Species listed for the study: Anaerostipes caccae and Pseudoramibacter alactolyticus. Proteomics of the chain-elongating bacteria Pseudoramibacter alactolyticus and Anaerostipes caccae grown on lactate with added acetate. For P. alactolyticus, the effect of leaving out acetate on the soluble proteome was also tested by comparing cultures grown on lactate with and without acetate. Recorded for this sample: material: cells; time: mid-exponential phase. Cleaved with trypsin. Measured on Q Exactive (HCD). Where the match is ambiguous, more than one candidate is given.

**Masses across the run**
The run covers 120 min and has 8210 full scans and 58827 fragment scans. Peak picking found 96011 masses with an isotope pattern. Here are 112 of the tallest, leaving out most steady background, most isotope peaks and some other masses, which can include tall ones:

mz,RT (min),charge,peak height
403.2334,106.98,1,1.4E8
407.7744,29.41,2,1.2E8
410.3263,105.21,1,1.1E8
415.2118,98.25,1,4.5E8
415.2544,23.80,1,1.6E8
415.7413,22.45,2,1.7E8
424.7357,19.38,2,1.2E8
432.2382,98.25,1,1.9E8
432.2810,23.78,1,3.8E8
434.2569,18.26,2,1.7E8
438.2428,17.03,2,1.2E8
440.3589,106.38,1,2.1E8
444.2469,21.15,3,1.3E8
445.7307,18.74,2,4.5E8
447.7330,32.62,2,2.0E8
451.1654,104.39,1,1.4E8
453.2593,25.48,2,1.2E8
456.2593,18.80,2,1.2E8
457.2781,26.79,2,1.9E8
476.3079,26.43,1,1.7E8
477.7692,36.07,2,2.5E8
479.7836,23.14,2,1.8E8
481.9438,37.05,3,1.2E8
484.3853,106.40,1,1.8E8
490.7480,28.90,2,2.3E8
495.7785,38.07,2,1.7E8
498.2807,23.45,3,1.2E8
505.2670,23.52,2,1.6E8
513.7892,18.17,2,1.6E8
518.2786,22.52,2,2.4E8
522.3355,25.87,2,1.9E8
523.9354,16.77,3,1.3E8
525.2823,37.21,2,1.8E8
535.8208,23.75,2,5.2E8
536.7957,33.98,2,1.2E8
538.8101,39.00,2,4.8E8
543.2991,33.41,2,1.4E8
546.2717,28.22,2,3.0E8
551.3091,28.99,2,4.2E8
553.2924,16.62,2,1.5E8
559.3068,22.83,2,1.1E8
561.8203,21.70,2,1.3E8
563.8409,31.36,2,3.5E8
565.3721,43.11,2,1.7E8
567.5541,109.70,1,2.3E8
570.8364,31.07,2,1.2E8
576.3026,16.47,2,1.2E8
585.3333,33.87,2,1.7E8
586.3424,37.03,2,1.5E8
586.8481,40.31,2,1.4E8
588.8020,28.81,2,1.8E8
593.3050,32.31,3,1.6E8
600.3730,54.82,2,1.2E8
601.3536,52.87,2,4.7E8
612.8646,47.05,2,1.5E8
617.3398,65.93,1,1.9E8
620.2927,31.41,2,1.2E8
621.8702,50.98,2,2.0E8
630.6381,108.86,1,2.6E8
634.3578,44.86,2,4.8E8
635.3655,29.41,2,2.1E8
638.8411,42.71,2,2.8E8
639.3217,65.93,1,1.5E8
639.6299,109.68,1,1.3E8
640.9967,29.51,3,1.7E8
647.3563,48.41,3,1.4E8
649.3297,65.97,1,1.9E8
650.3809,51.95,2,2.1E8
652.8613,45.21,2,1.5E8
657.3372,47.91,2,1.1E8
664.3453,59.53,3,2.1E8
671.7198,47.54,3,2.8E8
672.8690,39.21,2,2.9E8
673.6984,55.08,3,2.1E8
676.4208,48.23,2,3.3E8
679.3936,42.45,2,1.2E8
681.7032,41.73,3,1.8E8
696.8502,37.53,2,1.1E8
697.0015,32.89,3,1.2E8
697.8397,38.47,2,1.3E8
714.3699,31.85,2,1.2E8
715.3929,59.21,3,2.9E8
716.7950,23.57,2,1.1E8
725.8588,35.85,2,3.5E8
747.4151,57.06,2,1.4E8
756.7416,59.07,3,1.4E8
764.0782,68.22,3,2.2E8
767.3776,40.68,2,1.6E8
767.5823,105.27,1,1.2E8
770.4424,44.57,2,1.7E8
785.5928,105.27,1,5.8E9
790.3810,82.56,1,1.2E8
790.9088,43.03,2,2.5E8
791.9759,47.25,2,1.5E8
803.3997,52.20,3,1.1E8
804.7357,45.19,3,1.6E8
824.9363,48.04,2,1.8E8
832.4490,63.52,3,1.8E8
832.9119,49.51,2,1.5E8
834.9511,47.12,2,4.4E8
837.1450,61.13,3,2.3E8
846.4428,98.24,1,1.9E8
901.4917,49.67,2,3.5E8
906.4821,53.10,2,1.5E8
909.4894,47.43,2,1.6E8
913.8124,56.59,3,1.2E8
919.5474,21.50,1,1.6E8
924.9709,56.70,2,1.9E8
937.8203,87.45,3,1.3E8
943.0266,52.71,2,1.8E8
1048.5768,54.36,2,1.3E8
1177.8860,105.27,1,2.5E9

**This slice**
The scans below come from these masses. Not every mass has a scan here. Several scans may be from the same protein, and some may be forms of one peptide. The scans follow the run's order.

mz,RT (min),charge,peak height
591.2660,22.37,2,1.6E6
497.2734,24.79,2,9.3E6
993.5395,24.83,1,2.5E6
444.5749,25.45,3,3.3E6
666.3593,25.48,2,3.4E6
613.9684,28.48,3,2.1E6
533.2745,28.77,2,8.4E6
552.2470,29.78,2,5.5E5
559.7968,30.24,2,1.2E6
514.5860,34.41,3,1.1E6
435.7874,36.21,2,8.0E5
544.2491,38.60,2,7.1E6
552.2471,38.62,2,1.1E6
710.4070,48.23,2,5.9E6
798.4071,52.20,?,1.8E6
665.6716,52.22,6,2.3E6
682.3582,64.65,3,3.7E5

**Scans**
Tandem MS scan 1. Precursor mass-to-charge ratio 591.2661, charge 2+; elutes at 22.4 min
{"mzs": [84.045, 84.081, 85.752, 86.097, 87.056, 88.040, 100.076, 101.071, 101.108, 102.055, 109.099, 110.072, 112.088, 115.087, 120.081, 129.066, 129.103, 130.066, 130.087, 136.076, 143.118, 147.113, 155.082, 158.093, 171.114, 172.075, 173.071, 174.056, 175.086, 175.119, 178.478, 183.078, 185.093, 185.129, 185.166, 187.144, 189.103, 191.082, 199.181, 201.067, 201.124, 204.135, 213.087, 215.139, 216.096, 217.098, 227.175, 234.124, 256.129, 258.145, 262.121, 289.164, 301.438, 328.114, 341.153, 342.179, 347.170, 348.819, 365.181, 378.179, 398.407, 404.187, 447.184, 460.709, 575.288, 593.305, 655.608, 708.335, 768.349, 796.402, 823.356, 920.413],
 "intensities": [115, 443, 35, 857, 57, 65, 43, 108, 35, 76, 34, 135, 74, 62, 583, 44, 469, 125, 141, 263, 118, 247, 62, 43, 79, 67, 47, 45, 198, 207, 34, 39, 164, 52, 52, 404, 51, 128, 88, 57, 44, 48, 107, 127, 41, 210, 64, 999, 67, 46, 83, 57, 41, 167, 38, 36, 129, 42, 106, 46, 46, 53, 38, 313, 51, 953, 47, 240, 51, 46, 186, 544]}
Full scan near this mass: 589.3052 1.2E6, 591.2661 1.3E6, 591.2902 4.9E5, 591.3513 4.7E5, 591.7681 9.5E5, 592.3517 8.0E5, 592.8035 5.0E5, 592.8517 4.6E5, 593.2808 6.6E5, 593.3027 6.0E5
Candidates:
1. NFPDDPTYGR: near certain
Matched peaks: 87.056 a1; 88.040 immonium D; 112.088 immonium R-NH3; 120.081 immonium F; 136.076 immonium Y; 158.093 y1-NH3; 175.119 y1; 185.093 internal PD-CO; 213.087 internal PD; 234.124 a2; 262.121 b2; 328.114 internal PDD; 378.179 y3-NH3; 460.709 y8^2+; 575.288 y5-H2O; 593.305 y5; 708.335 y6; 823.356 y7; 920.413 y8

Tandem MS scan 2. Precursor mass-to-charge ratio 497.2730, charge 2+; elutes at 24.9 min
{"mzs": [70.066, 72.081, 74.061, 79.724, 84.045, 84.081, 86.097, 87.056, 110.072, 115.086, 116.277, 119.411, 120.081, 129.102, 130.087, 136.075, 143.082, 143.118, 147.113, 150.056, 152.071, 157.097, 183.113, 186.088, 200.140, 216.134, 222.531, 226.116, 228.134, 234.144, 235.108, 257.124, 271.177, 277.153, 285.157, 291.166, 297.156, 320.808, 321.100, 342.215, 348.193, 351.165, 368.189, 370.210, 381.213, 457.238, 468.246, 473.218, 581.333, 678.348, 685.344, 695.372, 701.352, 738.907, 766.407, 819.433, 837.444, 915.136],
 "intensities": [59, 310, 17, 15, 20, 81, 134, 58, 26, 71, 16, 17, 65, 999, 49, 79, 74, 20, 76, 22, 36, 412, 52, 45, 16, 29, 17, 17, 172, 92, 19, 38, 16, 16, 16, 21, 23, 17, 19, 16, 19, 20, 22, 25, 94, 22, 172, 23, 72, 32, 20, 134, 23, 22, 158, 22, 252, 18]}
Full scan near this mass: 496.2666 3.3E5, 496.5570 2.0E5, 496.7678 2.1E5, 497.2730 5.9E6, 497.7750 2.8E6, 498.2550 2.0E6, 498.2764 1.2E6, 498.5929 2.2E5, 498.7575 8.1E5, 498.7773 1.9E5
Candidates:
1. GVAANLSFSK: near certain
Matched peaks: 72.081 immonium V; 84.081 immonium K-NH3; 86.097 immonium L/I; 87.056 immonium N; 115.086 internal AA-CO; 120.081 immonium F; 129.102 a2; 130.087 y1-NH3; 143.082 internal AA; 147.113 y1; 157.097 b2; 186.088 internal AN; 200.140 a3; 216.134 y2-H2O; 228.134 b3; 234.144 y2; 235.108 internal SF; 257.124 internal AAN; 291.166 y5^2+; 348.193 y6^2+; 370.210 internal AANL; 381.213 y3; 468.246 y4; 581.333 y5; 678.348 y6-NH3; 695.372 y6; 766.407 y7; 819.433 y8-H2O; 837.444 y8

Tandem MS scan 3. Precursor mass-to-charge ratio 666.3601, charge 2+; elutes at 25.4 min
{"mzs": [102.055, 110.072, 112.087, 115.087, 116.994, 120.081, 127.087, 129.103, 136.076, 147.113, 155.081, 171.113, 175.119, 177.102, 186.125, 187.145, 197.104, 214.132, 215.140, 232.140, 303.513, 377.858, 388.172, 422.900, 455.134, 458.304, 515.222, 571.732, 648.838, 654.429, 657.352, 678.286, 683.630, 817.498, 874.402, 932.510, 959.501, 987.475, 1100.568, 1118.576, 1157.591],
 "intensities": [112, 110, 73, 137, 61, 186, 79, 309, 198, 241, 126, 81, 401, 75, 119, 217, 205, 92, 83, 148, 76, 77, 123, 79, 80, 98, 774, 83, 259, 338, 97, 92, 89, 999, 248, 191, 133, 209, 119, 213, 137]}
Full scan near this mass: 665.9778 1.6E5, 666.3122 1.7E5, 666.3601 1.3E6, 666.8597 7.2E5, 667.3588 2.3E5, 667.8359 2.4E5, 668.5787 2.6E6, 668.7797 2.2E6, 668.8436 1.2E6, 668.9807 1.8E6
Candidates:
1. GRGEDYPVIIGR: near certain
Matched peaks: 102.055 immonium E; 112.087 immonium R-NH3; 136.076 immonium Y; 171.113 internal IG; 175.119 y1; 197.104 b2-NH3; 214.132 b2; 232.140 y2; 388.172 b7^2+; 458.304 y4; 515.222 b5; 654.429 y6; 657.352 parent-H2O^2+; 678.286 b6; 817.498 y7; 874.402 b8; 932.510 y8; 987.475 b9; 1100.568 b10; 1118.576 y10; 1157.591 b11

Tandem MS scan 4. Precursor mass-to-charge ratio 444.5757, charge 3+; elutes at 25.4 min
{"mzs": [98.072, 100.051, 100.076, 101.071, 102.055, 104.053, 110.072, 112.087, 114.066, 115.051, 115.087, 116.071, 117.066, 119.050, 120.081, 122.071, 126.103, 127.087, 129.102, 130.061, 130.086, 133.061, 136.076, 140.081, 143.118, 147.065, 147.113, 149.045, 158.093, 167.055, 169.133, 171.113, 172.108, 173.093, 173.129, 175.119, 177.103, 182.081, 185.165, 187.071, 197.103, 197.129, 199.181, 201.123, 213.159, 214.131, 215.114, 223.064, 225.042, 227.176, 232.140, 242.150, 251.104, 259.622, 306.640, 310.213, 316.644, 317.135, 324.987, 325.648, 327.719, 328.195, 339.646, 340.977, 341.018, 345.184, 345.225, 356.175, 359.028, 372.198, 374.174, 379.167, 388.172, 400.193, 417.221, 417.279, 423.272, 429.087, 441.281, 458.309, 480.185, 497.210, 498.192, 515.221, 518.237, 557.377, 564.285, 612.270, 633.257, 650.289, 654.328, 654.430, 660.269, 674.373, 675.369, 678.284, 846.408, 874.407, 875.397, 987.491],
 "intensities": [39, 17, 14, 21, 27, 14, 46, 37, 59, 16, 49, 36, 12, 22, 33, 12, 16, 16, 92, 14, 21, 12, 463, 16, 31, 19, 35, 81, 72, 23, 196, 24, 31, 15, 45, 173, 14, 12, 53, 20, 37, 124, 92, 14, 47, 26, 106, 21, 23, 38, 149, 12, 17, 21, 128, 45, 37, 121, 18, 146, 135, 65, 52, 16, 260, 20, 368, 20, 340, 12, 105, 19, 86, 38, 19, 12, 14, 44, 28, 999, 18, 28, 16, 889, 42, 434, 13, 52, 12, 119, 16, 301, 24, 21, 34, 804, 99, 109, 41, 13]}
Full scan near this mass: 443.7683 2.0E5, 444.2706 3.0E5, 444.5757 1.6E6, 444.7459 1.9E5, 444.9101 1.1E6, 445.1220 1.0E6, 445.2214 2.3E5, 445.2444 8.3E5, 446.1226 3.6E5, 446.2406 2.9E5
The same neutral mass as scan 3, at another charge and at about the same time. Shared peaks include that scan's b6, b7^2+, b8, b9, y1, y2, y4 and y6.
Candidates:
1. GRGEDYPVIIGR: near certain
Matched peaks: 102.055 immonium E; 112.087 immonium R-NH3; 136.076 immonium Y; 143.118 internal IG-CO; 158.093 y1-NH3; 169.133 internal PV-CO; 171.113 internal IG; 175.119 y1; 185.165 internal VI-CO; 187.071 internal GE; 197.103 b2-NH3; 197.129 internal PV; 199.181 internal II-CO; 213.159 internal VI; 214.131 b2; 215.114 y2-NH3; 227.176 internal II; 232.140 y2; 310.213 internal PVI; 327.719 y6^2+; 328.195 y3-NH3; 339.646 b6^2+; 345.225 y3; 372.198 a4; 379.167 b7-H2O^2+; 388.172 b7^2+; 400.193 b4; 441.281 y4-NH3; 458.309 y4; 497.210 b5-H2O; 498.192 b5-NH3; 515.221 b5; 557.377 y5; 650.289 a6; 654.430 y6; 660.269 b6-H2O; 678.284 b6; 846.408 a8; 874.407 b8; 987.491 b9

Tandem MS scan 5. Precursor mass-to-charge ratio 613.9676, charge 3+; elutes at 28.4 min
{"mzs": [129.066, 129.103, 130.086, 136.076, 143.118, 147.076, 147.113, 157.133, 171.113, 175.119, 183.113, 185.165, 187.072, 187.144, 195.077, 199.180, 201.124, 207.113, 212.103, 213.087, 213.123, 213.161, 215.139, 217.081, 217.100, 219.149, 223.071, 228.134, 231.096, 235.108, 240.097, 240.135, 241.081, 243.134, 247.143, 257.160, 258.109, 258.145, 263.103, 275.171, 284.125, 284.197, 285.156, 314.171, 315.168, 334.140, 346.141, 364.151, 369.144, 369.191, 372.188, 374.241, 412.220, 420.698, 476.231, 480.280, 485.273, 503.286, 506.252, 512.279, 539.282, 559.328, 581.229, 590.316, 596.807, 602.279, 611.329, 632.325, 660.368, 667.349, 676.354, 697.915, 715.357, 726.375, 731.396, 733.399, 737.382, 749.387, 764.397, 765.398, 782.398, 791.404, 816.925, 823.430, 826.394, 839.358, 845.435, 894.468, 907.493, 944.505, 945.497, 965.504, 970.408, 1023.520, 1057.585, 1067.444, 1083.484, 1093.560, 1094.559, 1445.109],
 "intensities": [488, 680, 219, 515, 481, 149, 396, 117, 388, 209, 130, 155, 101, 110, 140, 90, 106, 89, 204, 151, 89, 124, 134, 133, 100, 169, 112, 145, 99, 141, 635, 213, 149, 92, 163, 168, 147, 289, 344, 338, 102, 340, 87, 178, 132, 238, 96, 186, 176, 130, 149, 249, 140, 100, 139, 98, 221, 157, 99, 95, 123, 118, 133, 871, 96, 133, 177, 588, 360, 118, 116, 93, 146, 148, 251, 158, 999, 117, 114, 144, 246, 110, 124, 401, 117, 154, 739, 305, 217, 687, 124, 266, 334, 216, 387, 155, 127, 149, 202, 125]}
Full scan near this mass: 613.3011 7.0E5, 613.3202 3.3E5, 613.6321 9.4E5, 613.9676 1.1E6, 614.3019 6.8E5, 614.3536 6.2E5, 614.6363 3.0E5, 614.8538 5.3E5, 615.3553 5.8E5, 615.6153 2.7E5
Candidates:
1. EQETEKADGLFSEVQK selected as M+2: near certain
Matched peaks: 129.103 y1-H2O; 130.086 y1-NH3; 147.113 y1; 240.097 b2-H2O; 241.081 b2-NH3; 257.160 y2-H2O; 258.109 b2; 258.145 y2-NH3; 275.171 y2; 315.168 internal KAD; 346.141 internal FSE-H2O; 364.151 internal FSE; 369.144 b3-H2O; 369.191 y6^2+; 372.188 internal KADG; 374.241 y3; 485.273 y4-H2O; 503.286 y4; 590.316 y5; 611.329 y11^2+; 726.375 y13^2+; 737.382 y6; 907.493 y8; 970.408 b9-H2O; 1083.484 b10-H2O; 1093.560 y10; 1094.559 y10 iso1

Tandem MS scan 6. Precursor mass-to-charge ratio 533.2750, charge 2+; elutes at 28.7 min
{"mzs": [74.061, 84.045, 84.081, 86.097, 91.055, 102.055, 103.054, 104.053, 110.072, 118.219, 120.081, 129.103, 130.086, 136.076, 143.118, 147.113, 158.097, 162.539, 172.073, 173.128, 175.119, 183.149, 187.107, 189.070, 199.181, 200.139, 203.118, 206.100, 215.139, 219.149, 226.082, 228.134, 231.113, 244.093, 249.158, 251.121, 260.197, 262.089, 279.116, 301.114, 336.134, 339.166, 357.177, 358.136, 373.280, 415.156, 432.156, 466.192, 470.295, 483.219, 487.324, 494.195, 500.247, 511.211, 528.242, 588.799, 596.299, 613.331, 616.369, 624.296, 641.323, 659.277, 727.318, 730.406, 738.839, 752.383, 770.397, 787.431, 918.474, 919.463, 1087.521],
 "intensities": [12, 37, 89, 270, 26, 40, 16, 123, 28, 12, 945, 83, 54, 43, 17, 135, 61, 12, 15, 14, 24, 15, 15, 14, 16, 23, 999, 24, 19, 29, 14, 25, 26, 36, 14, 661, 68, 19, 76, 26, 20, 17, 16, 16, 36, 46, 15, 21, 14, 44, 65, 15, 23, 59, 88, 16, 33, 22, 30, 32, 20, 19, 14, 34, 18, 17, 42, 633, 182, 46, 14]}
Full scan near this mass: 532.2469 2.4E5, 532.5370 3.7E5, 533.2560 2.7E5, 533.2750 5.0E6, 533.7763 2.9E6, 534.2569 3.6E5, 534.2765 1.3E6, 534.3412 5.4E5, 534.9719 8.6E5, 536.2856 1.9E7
Candidates:
1. FMGNENLLK: near certain
Matched peaks: 84.045 immonium E-H2O; 84.081 immonium K-NH3; 86.097 immonium L/I; 102.055 immonium E; 104.053 immonium M; 120.081 immonium F; 129.103 y1-H2O; 130.086 y1-NH3; 147.113 y1; 172.073 internal GN; 189.070 internal MG; 200.139 internal NL-CO; 226.082 internal NE-H2O; 228.134 internal NL; 244.093 internal NE; 251.121 a2; 260.197 y2; 279.116 b2; 301.114 internal GNE; 336.134 b3; 339.166 internal ENL-H2O; 357.177 internal ENL; 358.136 internal NEN; 373.280 y3; 415.156 internal GNEN; 432.156 internal MGNE; 470.295 y4-NH3; 487.324 y4; 616.369 y5; 730.406 y6; 770.397 y7-NH3; 787.431 y7; 918.474 y8

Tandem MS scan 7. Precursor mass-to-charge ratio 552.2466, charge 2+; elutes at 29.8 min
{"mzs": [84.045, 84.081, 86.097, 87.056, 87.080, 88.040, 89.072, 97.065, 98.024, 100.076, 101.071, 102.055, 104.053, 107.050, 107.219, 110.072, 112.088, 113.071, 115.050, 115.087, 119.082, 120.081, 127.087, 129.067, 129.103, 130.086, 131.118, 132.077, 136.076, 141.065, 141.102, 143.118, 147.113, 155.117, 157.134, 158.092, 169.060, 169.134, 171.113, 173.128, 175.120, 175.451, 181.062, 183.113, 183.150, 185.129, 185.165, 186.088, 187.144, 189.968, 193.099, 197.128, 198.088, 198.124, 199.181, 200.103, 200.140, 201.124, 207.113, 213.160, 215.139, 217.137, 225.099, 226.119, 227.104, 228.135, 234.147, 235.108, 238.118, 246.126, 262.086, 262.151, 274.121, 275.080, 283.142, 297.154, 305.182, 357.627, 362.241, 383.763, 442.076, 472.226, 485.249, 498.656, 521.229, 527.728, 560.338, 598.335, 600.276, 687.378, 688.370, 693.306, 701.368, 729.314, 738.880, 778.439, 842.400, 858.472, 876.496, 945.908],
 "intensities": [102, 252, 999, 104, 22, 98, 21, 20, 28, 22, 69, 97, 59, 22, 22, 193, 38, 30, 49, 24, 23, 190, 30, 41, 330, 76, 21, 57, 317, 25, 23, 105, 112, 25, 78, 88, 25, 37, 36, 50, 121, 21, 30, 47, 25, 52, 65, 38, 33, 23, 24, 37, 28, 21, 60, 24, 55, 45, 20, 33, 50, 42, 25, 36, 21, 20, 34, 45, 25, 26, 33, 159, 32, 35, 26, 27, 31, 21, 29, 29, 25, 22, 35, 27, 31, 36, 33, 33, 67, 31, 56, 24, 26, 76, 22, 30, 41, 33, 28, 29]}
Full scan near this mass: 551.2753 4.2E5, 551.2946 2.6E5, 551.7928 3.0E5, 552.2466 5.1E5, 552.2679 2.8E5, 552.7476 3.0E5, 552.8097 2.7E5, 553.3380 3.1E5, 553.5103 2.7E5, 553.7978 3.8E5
Candidates:
1. M[Oxidation]NLEDFYR: near certain
Matched peaks: 84.045 immonium E-H2O; 86.097 immonium L/I; 87.056 immonium N; 88.040 immonium D; 102.055 immonium E; 104.053 immonium M; 112.088 immonium R-NH3; 120.081 immonium F; 136.076 immonium Y; 158.092 y1-NH3; 175.120 y1; 198.088 b2-CH4SO; 262.086 b2; 485.249 y3; 600.276 y4; 729.314 y5; 842.400 y6

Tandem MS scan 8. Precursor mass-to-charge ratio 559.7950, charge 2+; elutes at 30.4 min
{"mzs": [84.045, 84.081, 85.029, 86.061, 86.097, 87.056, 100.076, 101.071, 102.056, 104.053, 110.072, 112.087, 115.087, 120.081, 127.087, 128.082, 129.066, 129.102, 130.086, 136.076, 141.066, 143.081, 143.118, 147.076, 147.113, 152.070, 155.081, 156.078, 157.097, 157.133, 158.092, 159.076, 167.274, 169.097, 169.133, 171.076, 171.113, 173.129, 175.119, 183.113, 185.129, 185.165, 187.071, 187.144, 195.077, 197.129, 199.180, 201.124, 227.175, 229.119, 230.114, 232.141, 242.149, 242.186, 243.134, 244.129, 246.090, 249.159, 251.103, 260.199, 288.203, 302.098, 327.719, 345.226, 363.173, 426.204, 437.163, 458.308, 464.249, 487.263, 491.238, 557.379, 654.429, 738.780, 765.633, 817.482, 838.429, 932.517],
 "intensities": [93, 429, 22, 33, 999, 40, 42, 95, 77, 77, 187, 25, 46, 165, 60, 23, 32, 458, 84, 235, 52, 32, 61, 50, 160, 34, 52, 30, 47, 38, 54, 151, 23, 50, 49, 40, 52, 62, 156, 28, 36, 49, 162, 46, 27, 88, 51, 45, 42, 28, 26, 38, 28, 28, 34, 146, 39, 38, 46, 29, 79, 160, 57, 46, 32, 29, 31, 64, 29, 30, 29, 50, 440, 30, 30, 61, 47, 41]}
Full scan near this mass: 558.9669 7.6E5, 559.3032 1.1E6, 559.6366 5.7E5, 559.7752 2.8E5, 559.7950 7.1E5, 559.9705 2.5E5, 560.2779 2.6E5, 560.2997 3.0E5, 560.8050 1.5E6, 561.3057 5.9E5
Relative to scan 4, the neutral mass is about 213.13 Da lighter. The peaks in common include that scan's y1, y2, y3, y4, y5, y6 and y6^2+. Shifted by that mass: scan 4's b5 to 302.098 (b3 here).
Candidates:
1. GEDYPVIIGR: near certain
Matched peaks: 84.045 immonium E-H2O; 86.097 immonium L/I; 102.056 immonium E; 112.087 immonium R-NH3; 136.076 immonium Y; 143.118 internal IG-CO; 158.092 y1-NH3; 159.076 a2; 169.133 internal PV-CO; 171.113 internal IG; 175.119 y1; 187.071 b2; 197.129 internal PV; 199.180 internal II-CO; 227.175 internal II; 232.141 y2; 302.098 b3; 327.719 y6^2+; 345.226 y3; 458.308 y4; 557.379 y5; 654.429 y6; 932.517 y8

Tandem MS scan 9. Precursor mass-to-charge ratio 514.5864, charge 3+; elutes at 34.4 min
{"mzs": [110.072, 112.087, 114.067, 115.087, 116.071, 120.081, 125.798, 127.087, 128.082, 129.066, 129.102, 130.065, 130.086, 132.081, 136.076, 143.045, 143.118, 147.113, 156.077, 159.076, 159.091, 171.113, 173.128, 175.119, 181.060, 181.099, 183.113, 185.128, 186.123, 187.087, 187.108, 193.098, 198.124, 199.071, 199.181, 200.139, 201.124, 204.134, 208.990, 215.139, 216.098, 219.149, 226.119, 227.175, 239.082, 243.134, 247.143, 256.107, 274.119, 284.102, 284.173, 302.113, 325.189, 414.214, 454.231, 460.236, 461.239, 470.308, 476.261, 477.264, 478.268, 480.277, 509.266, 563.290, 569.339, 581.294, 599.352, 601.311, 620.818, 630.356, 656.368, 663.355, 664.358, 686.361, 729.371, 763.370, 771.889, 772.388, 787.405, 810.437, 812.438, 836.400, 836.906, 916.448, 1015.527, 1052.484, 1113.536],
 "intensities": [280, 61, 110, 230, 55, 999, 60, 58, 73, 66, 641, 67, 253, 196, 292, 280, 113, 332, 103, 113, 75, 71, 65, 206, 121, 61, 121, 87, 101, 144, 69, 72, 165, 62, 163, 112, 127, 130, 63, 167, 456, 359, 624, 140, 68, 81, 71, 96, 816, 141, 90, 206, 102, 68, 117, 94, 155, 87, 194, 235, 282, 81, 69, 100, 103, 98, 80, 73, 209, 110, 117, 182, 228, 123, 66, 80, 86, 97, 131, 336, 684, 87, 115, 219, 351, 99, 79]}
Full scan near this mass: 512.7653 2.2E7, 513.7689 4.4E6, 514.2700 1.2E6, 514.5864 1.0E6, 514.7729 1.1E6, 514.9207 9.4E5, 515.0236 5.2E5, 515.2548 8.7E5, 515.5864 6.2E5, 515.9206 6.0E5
Candidates:
1. DWPQVEMSAHTLK: near certain
Matched peaks: 110.072 immonium H; 129.102 y1-H2O; 130.086 y1-NH3; 147.113 y1; 159.091 immonium W; 274.119 a2; 284.102 b2-H2O; 302.113 b2; 414.214 y11^3+; 454.231 internal PQVE; 563.290 y10-H2O^2+; 569.339 y5; 620.818 y11^2+; 656.368 y6; 787.405 y7; 916.448 y8; 1015.527 y9

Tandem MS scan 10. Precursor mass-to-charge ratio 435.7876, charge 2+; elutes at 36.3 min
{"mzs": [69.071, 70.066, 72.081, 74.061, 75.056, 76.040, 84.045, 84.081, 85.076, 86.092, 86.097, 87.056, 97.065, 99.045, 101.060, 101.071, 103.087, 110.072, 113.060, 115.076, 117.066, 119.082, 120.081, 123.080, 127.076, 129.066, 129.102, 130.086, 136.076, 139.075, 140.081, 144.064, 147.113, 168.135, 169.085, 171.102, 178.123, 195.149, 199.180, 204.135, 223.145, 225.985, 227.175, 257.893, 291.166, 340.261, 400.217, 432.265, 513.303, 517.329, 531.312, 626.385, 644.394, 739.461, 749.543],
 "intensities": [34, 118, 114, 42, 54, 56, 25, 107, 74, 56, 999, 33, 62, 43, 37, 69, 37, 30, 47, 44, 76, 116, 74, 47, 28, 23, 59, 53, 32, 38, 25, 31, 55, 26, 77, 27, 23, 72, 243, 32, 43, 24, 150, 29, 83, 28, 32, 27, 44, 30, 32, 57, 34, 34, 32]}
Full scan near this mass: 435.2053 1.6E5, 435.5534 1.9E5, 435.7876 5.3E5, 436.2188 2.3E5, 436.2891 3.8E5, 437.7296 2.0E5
Candidates: no confident match

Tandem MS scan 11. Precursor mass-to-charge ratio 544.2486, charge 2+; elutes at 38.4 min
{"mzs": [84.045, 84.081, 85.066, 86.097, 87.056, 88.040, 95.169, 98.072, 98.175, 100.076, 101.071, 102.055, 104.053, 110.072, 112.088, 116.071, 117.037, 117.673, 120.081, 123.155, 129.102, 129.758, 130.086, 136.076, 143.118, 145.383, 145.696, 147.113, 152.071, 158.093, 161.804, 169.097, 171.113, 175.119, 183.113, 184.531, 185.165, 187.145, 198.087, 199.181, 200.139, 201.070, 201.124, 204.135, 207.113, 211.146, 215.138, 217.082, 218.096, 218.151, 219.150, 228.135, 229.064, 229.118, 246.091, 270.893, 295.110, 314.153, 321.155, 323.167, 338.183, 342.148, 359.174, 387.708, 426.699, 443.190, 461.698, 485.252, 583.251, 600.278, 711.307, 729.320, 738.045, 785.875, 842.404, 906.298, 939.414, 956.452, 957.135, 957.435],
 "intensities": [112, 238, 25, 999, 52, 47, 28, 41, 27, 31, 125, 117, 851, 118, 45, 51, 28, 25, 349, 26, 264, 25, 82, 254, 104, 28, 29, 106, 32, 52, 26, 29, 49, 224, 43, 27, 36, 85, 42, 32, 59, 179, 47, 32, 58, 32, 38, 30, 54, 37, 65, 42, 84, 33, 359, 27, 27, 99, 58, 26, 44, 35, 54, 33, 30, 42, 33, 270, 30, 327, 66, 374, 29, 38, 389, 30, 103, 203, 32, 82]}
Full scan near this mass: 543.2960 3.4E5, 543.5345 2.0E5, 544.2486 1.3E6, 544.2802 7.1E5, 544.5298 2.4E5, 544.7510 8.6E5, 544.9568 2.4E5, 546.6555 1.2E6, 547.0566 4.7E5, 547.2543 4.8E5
Compared with scan 7, the neutral mass is about 16.00 Da lighter. Recurring here: scan 7's y1, y3, y4, y5 and y6. Moved by the same mass: scan 7's b2 to 246.091.
Candidates:
1. MNLEDFYR: near certain
Matched peaks: 84.045 immonium E-H2O; 86.097 immonium L/I; 87.056 immonium N; 88.040 immonium D; 102.055 immonium E; 104.053 immonium M; 112.088 immonium R-NH3; 120.081 immonium F; 136.076 immonium Y; 158.093 y1-NH3; 175.119 y1; 200.139 internal NL-CO; 218.096 a2; 228.135 internal NL; 229.064 b2-NH3; 246.091 b2; 321.155 y2-NH3; 338.183 y2; 342.148 b3-NH3; 359.174 b3; 485.252 y3; 583.251 y4-NH3; 600.278 y4; 711.307 y5-H2O; 729.320 y5; 842.404 y6; 939.414 y7-NH3; 956.452 y7

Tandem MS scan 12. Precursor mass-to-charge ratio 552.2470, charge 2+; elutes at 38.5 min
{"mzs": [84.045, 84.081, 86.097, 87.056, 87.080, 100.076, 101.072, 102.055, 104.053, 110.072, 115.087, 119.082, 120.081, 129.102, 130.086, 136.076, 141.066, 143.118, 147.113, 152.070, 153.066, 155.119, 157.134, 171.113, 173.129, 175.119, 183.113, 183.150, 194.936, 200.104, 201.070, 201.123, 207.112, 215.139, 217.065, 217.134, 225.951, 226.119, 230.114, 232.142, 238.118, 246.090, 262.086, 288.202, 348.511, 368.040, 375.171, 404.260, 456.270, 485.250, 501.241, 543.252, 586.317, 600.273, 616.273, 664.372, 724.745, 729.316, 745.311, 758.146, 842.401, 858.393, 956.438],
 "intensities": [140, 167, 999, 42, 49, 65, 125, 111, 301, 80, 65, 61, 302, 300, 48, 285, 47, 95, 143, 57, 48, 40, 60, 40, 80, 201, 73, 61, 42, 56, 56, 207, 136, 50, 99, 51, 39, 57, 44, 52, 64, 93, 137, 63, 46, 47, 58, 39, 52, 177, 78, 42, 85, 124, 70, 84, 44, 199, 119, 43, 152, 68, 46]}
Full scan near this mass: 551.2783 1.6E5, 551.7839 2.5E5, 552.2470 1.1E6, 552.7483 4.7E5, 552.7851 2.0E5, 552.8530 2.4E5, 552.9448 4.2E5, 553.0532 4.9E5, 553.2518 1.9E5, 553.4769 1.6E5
The same precursor as scan 7, but 9 min later. The peaks in common include scan 7's b2, y1, y3, y4, y5 and y6.
Candidates:
1. M[Oxidation]NLEDFYR: near certain
Matched peaks: 84.045 immonium E-H2O; 86.097 immonium L/I; 87.056 immonium N; 102.055 immonium E; 104.053 immonium M; 120.081 immonium F; 136.076 immonium Y; 175.119 y1; 262.086 b2; 375.171 b3; 485.250 y3; 600.273 y4; 729.316 y5; 842.401 y6; 956.438 y7

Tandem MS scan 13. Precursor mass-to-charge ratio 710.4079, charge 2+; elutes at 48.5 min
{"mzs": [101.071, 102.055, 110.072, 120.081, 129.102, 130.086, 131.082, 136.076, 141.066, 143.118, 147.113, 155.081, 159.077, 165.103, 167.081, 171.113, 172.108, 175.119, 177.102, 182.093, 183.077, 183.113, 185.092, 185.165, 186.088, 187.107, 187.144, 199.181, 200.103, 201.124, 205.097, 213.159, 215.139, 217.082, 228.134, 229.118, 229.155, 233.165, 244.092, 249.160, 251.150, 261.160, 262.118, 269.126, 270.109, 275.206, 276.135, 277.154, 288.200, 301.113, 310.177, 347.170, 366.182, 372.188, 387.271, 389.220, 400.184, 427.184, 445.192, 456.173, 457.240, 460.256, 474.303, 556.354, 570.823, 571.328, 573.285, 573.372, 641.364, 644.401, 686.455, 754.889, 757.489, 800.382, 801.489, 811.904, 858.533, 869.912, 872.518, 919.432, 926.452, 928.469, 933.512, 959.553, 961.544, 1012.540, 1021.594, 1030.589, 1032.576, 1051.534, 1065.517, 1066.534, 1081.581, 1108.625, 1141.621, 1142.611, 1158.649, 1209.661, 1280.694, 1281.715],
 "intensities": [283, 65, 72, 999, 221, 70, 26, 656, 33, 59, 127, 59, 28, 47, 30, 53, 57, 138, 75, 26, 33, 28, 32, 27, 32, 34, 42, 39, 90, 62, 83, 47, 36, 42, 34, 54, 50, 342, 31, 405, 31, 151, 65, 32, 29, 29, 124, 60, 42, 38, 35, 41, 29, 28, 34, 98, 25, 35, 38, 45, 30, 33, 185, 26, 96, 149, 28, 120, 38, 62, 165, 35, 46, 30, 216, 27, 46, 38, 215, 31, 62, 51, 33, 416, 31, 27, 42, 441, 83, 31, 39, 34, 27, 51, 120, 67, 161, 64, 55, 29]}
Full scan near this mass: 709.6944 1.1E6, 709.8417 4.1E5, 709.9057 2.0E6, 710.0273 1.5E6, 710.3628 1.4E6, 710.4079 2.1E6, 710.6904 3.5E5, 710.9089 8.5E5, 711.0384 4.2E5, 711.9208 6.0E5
Candidates:
1. LFQASADLVSVIR selected as M+1: near certain
Matched peaks: 101.071 immonium Q; 120.081 immonium F; 131.082 internal AS-CO; 141.066 internal AS-H2O; 159.077 internal AS; 172.108 internal QA-CO; 175.119 y1; 185.165 internal LV-CO; 187.107 internal VS; 200.103 internal QA; 201.124 internal DL-CO; 213.159 internal LV; 229.118 internal DL; 233.165 a2; 261.160 b2; 276.135 internal FQ; 288.200 y2; 347.170 internal FQA; 372.188 b3-NH3; 387.271 y3; 389.220 b3; 460.256 b4; 474.303 y4; 570.823 y11-H2O^2+; 571.328 y11-H2O^2+ iso1; 573.372 y5; 686.455 y6; 801.489 y7; 872.518 y8; 928.469 b9-NH3; 959.553 y9; 1030.589 y10; 1141.621 y11-NH3; 1158.649 y11

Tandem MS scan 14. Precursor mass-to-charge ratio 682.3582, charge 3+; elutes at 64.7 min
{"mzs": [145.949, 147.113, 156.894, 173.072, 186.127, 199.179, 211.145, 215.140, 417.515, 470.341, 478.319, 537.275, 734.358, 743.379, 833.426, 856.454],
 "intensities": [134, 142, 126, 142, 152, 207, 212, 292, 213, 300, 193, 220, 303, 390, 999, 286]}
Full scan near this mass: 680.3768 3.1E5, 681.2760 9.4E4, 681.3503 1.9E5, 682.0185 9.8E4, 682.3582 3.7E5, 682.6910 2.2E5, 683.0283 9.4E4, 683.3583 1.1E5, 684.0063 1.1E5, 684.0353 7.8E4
Candidates:
1. LPISM[Oxidation]GQIDQIVDEIETK: very likely
Matched peaks: 147.113 y1; 211.145 b2; 734.358 y6; 743.379 b7; 833.426 y7; 856.454 b8

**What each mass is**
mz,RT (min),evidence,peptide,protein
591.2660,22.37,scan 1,NFPDDPTYGR,HPt domain-containing protein (B0MBB9)
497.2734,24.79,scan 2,GVAANLSFSK,HPt domain-containing protein (B0MBB9)
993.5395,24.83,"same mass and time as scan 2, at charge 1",GVAANLSFSK,HPt domain-containing protein (B0MBB9)
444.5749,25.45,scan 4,GRGEDYPVIIGR,HPt domain-containing protein (B0MBB9)
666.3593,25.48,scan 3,GRGEDYPVIIGR,HPt domain-containing protein (B0MBB9)
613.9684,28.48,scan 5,EQETEKADGLFSEVQK selected as M+2,HPt domain-containing protein (B0MBB9)
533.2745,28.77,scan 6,FMGNENLLK,HPt domain-containing protein (B0MBB9)
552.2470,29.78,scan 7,M[Oxidation]NLEDFYR,HPt domain-containing protein (B0MBB9)
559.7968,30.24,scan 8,GEDYPVIIGR,HPt domain-containing protein (B0MBB9)
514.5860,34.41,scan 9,DWPQVEMSAHTLK,HPt domain-containing protein (B0MBB9)
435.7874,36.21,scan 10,unlabelled,-
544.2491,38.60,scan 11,MNLEDFYR,HPt domain-containing protein (B0MBB9)
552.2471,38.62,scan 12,M[Oxidation]NLEDFYR,HPt domain-containing protein (B0MBB9)
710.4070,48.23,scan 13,LFQASADLVSVIR selected as M+1,HPt domain-containing protein (B0MBB9)
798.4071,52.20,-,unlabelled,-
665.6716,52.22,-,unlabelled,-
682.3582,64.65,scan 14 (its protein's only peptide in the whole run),LPISM[Oxidation]GQIDQIVDEIETK,nrdR (rests on one peptide)

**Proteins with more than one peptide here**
- Scans 1, 2, 3, 4, 5, 6, 7, 8, 9, 11, 12 and 13: 9 peptides of HPt domain-containing protein (ANACAC_00846, B0MBB9, Anaerostipes caccae). These scans cover residues 1-29, 34-43 and 52-103 of its 116 residues.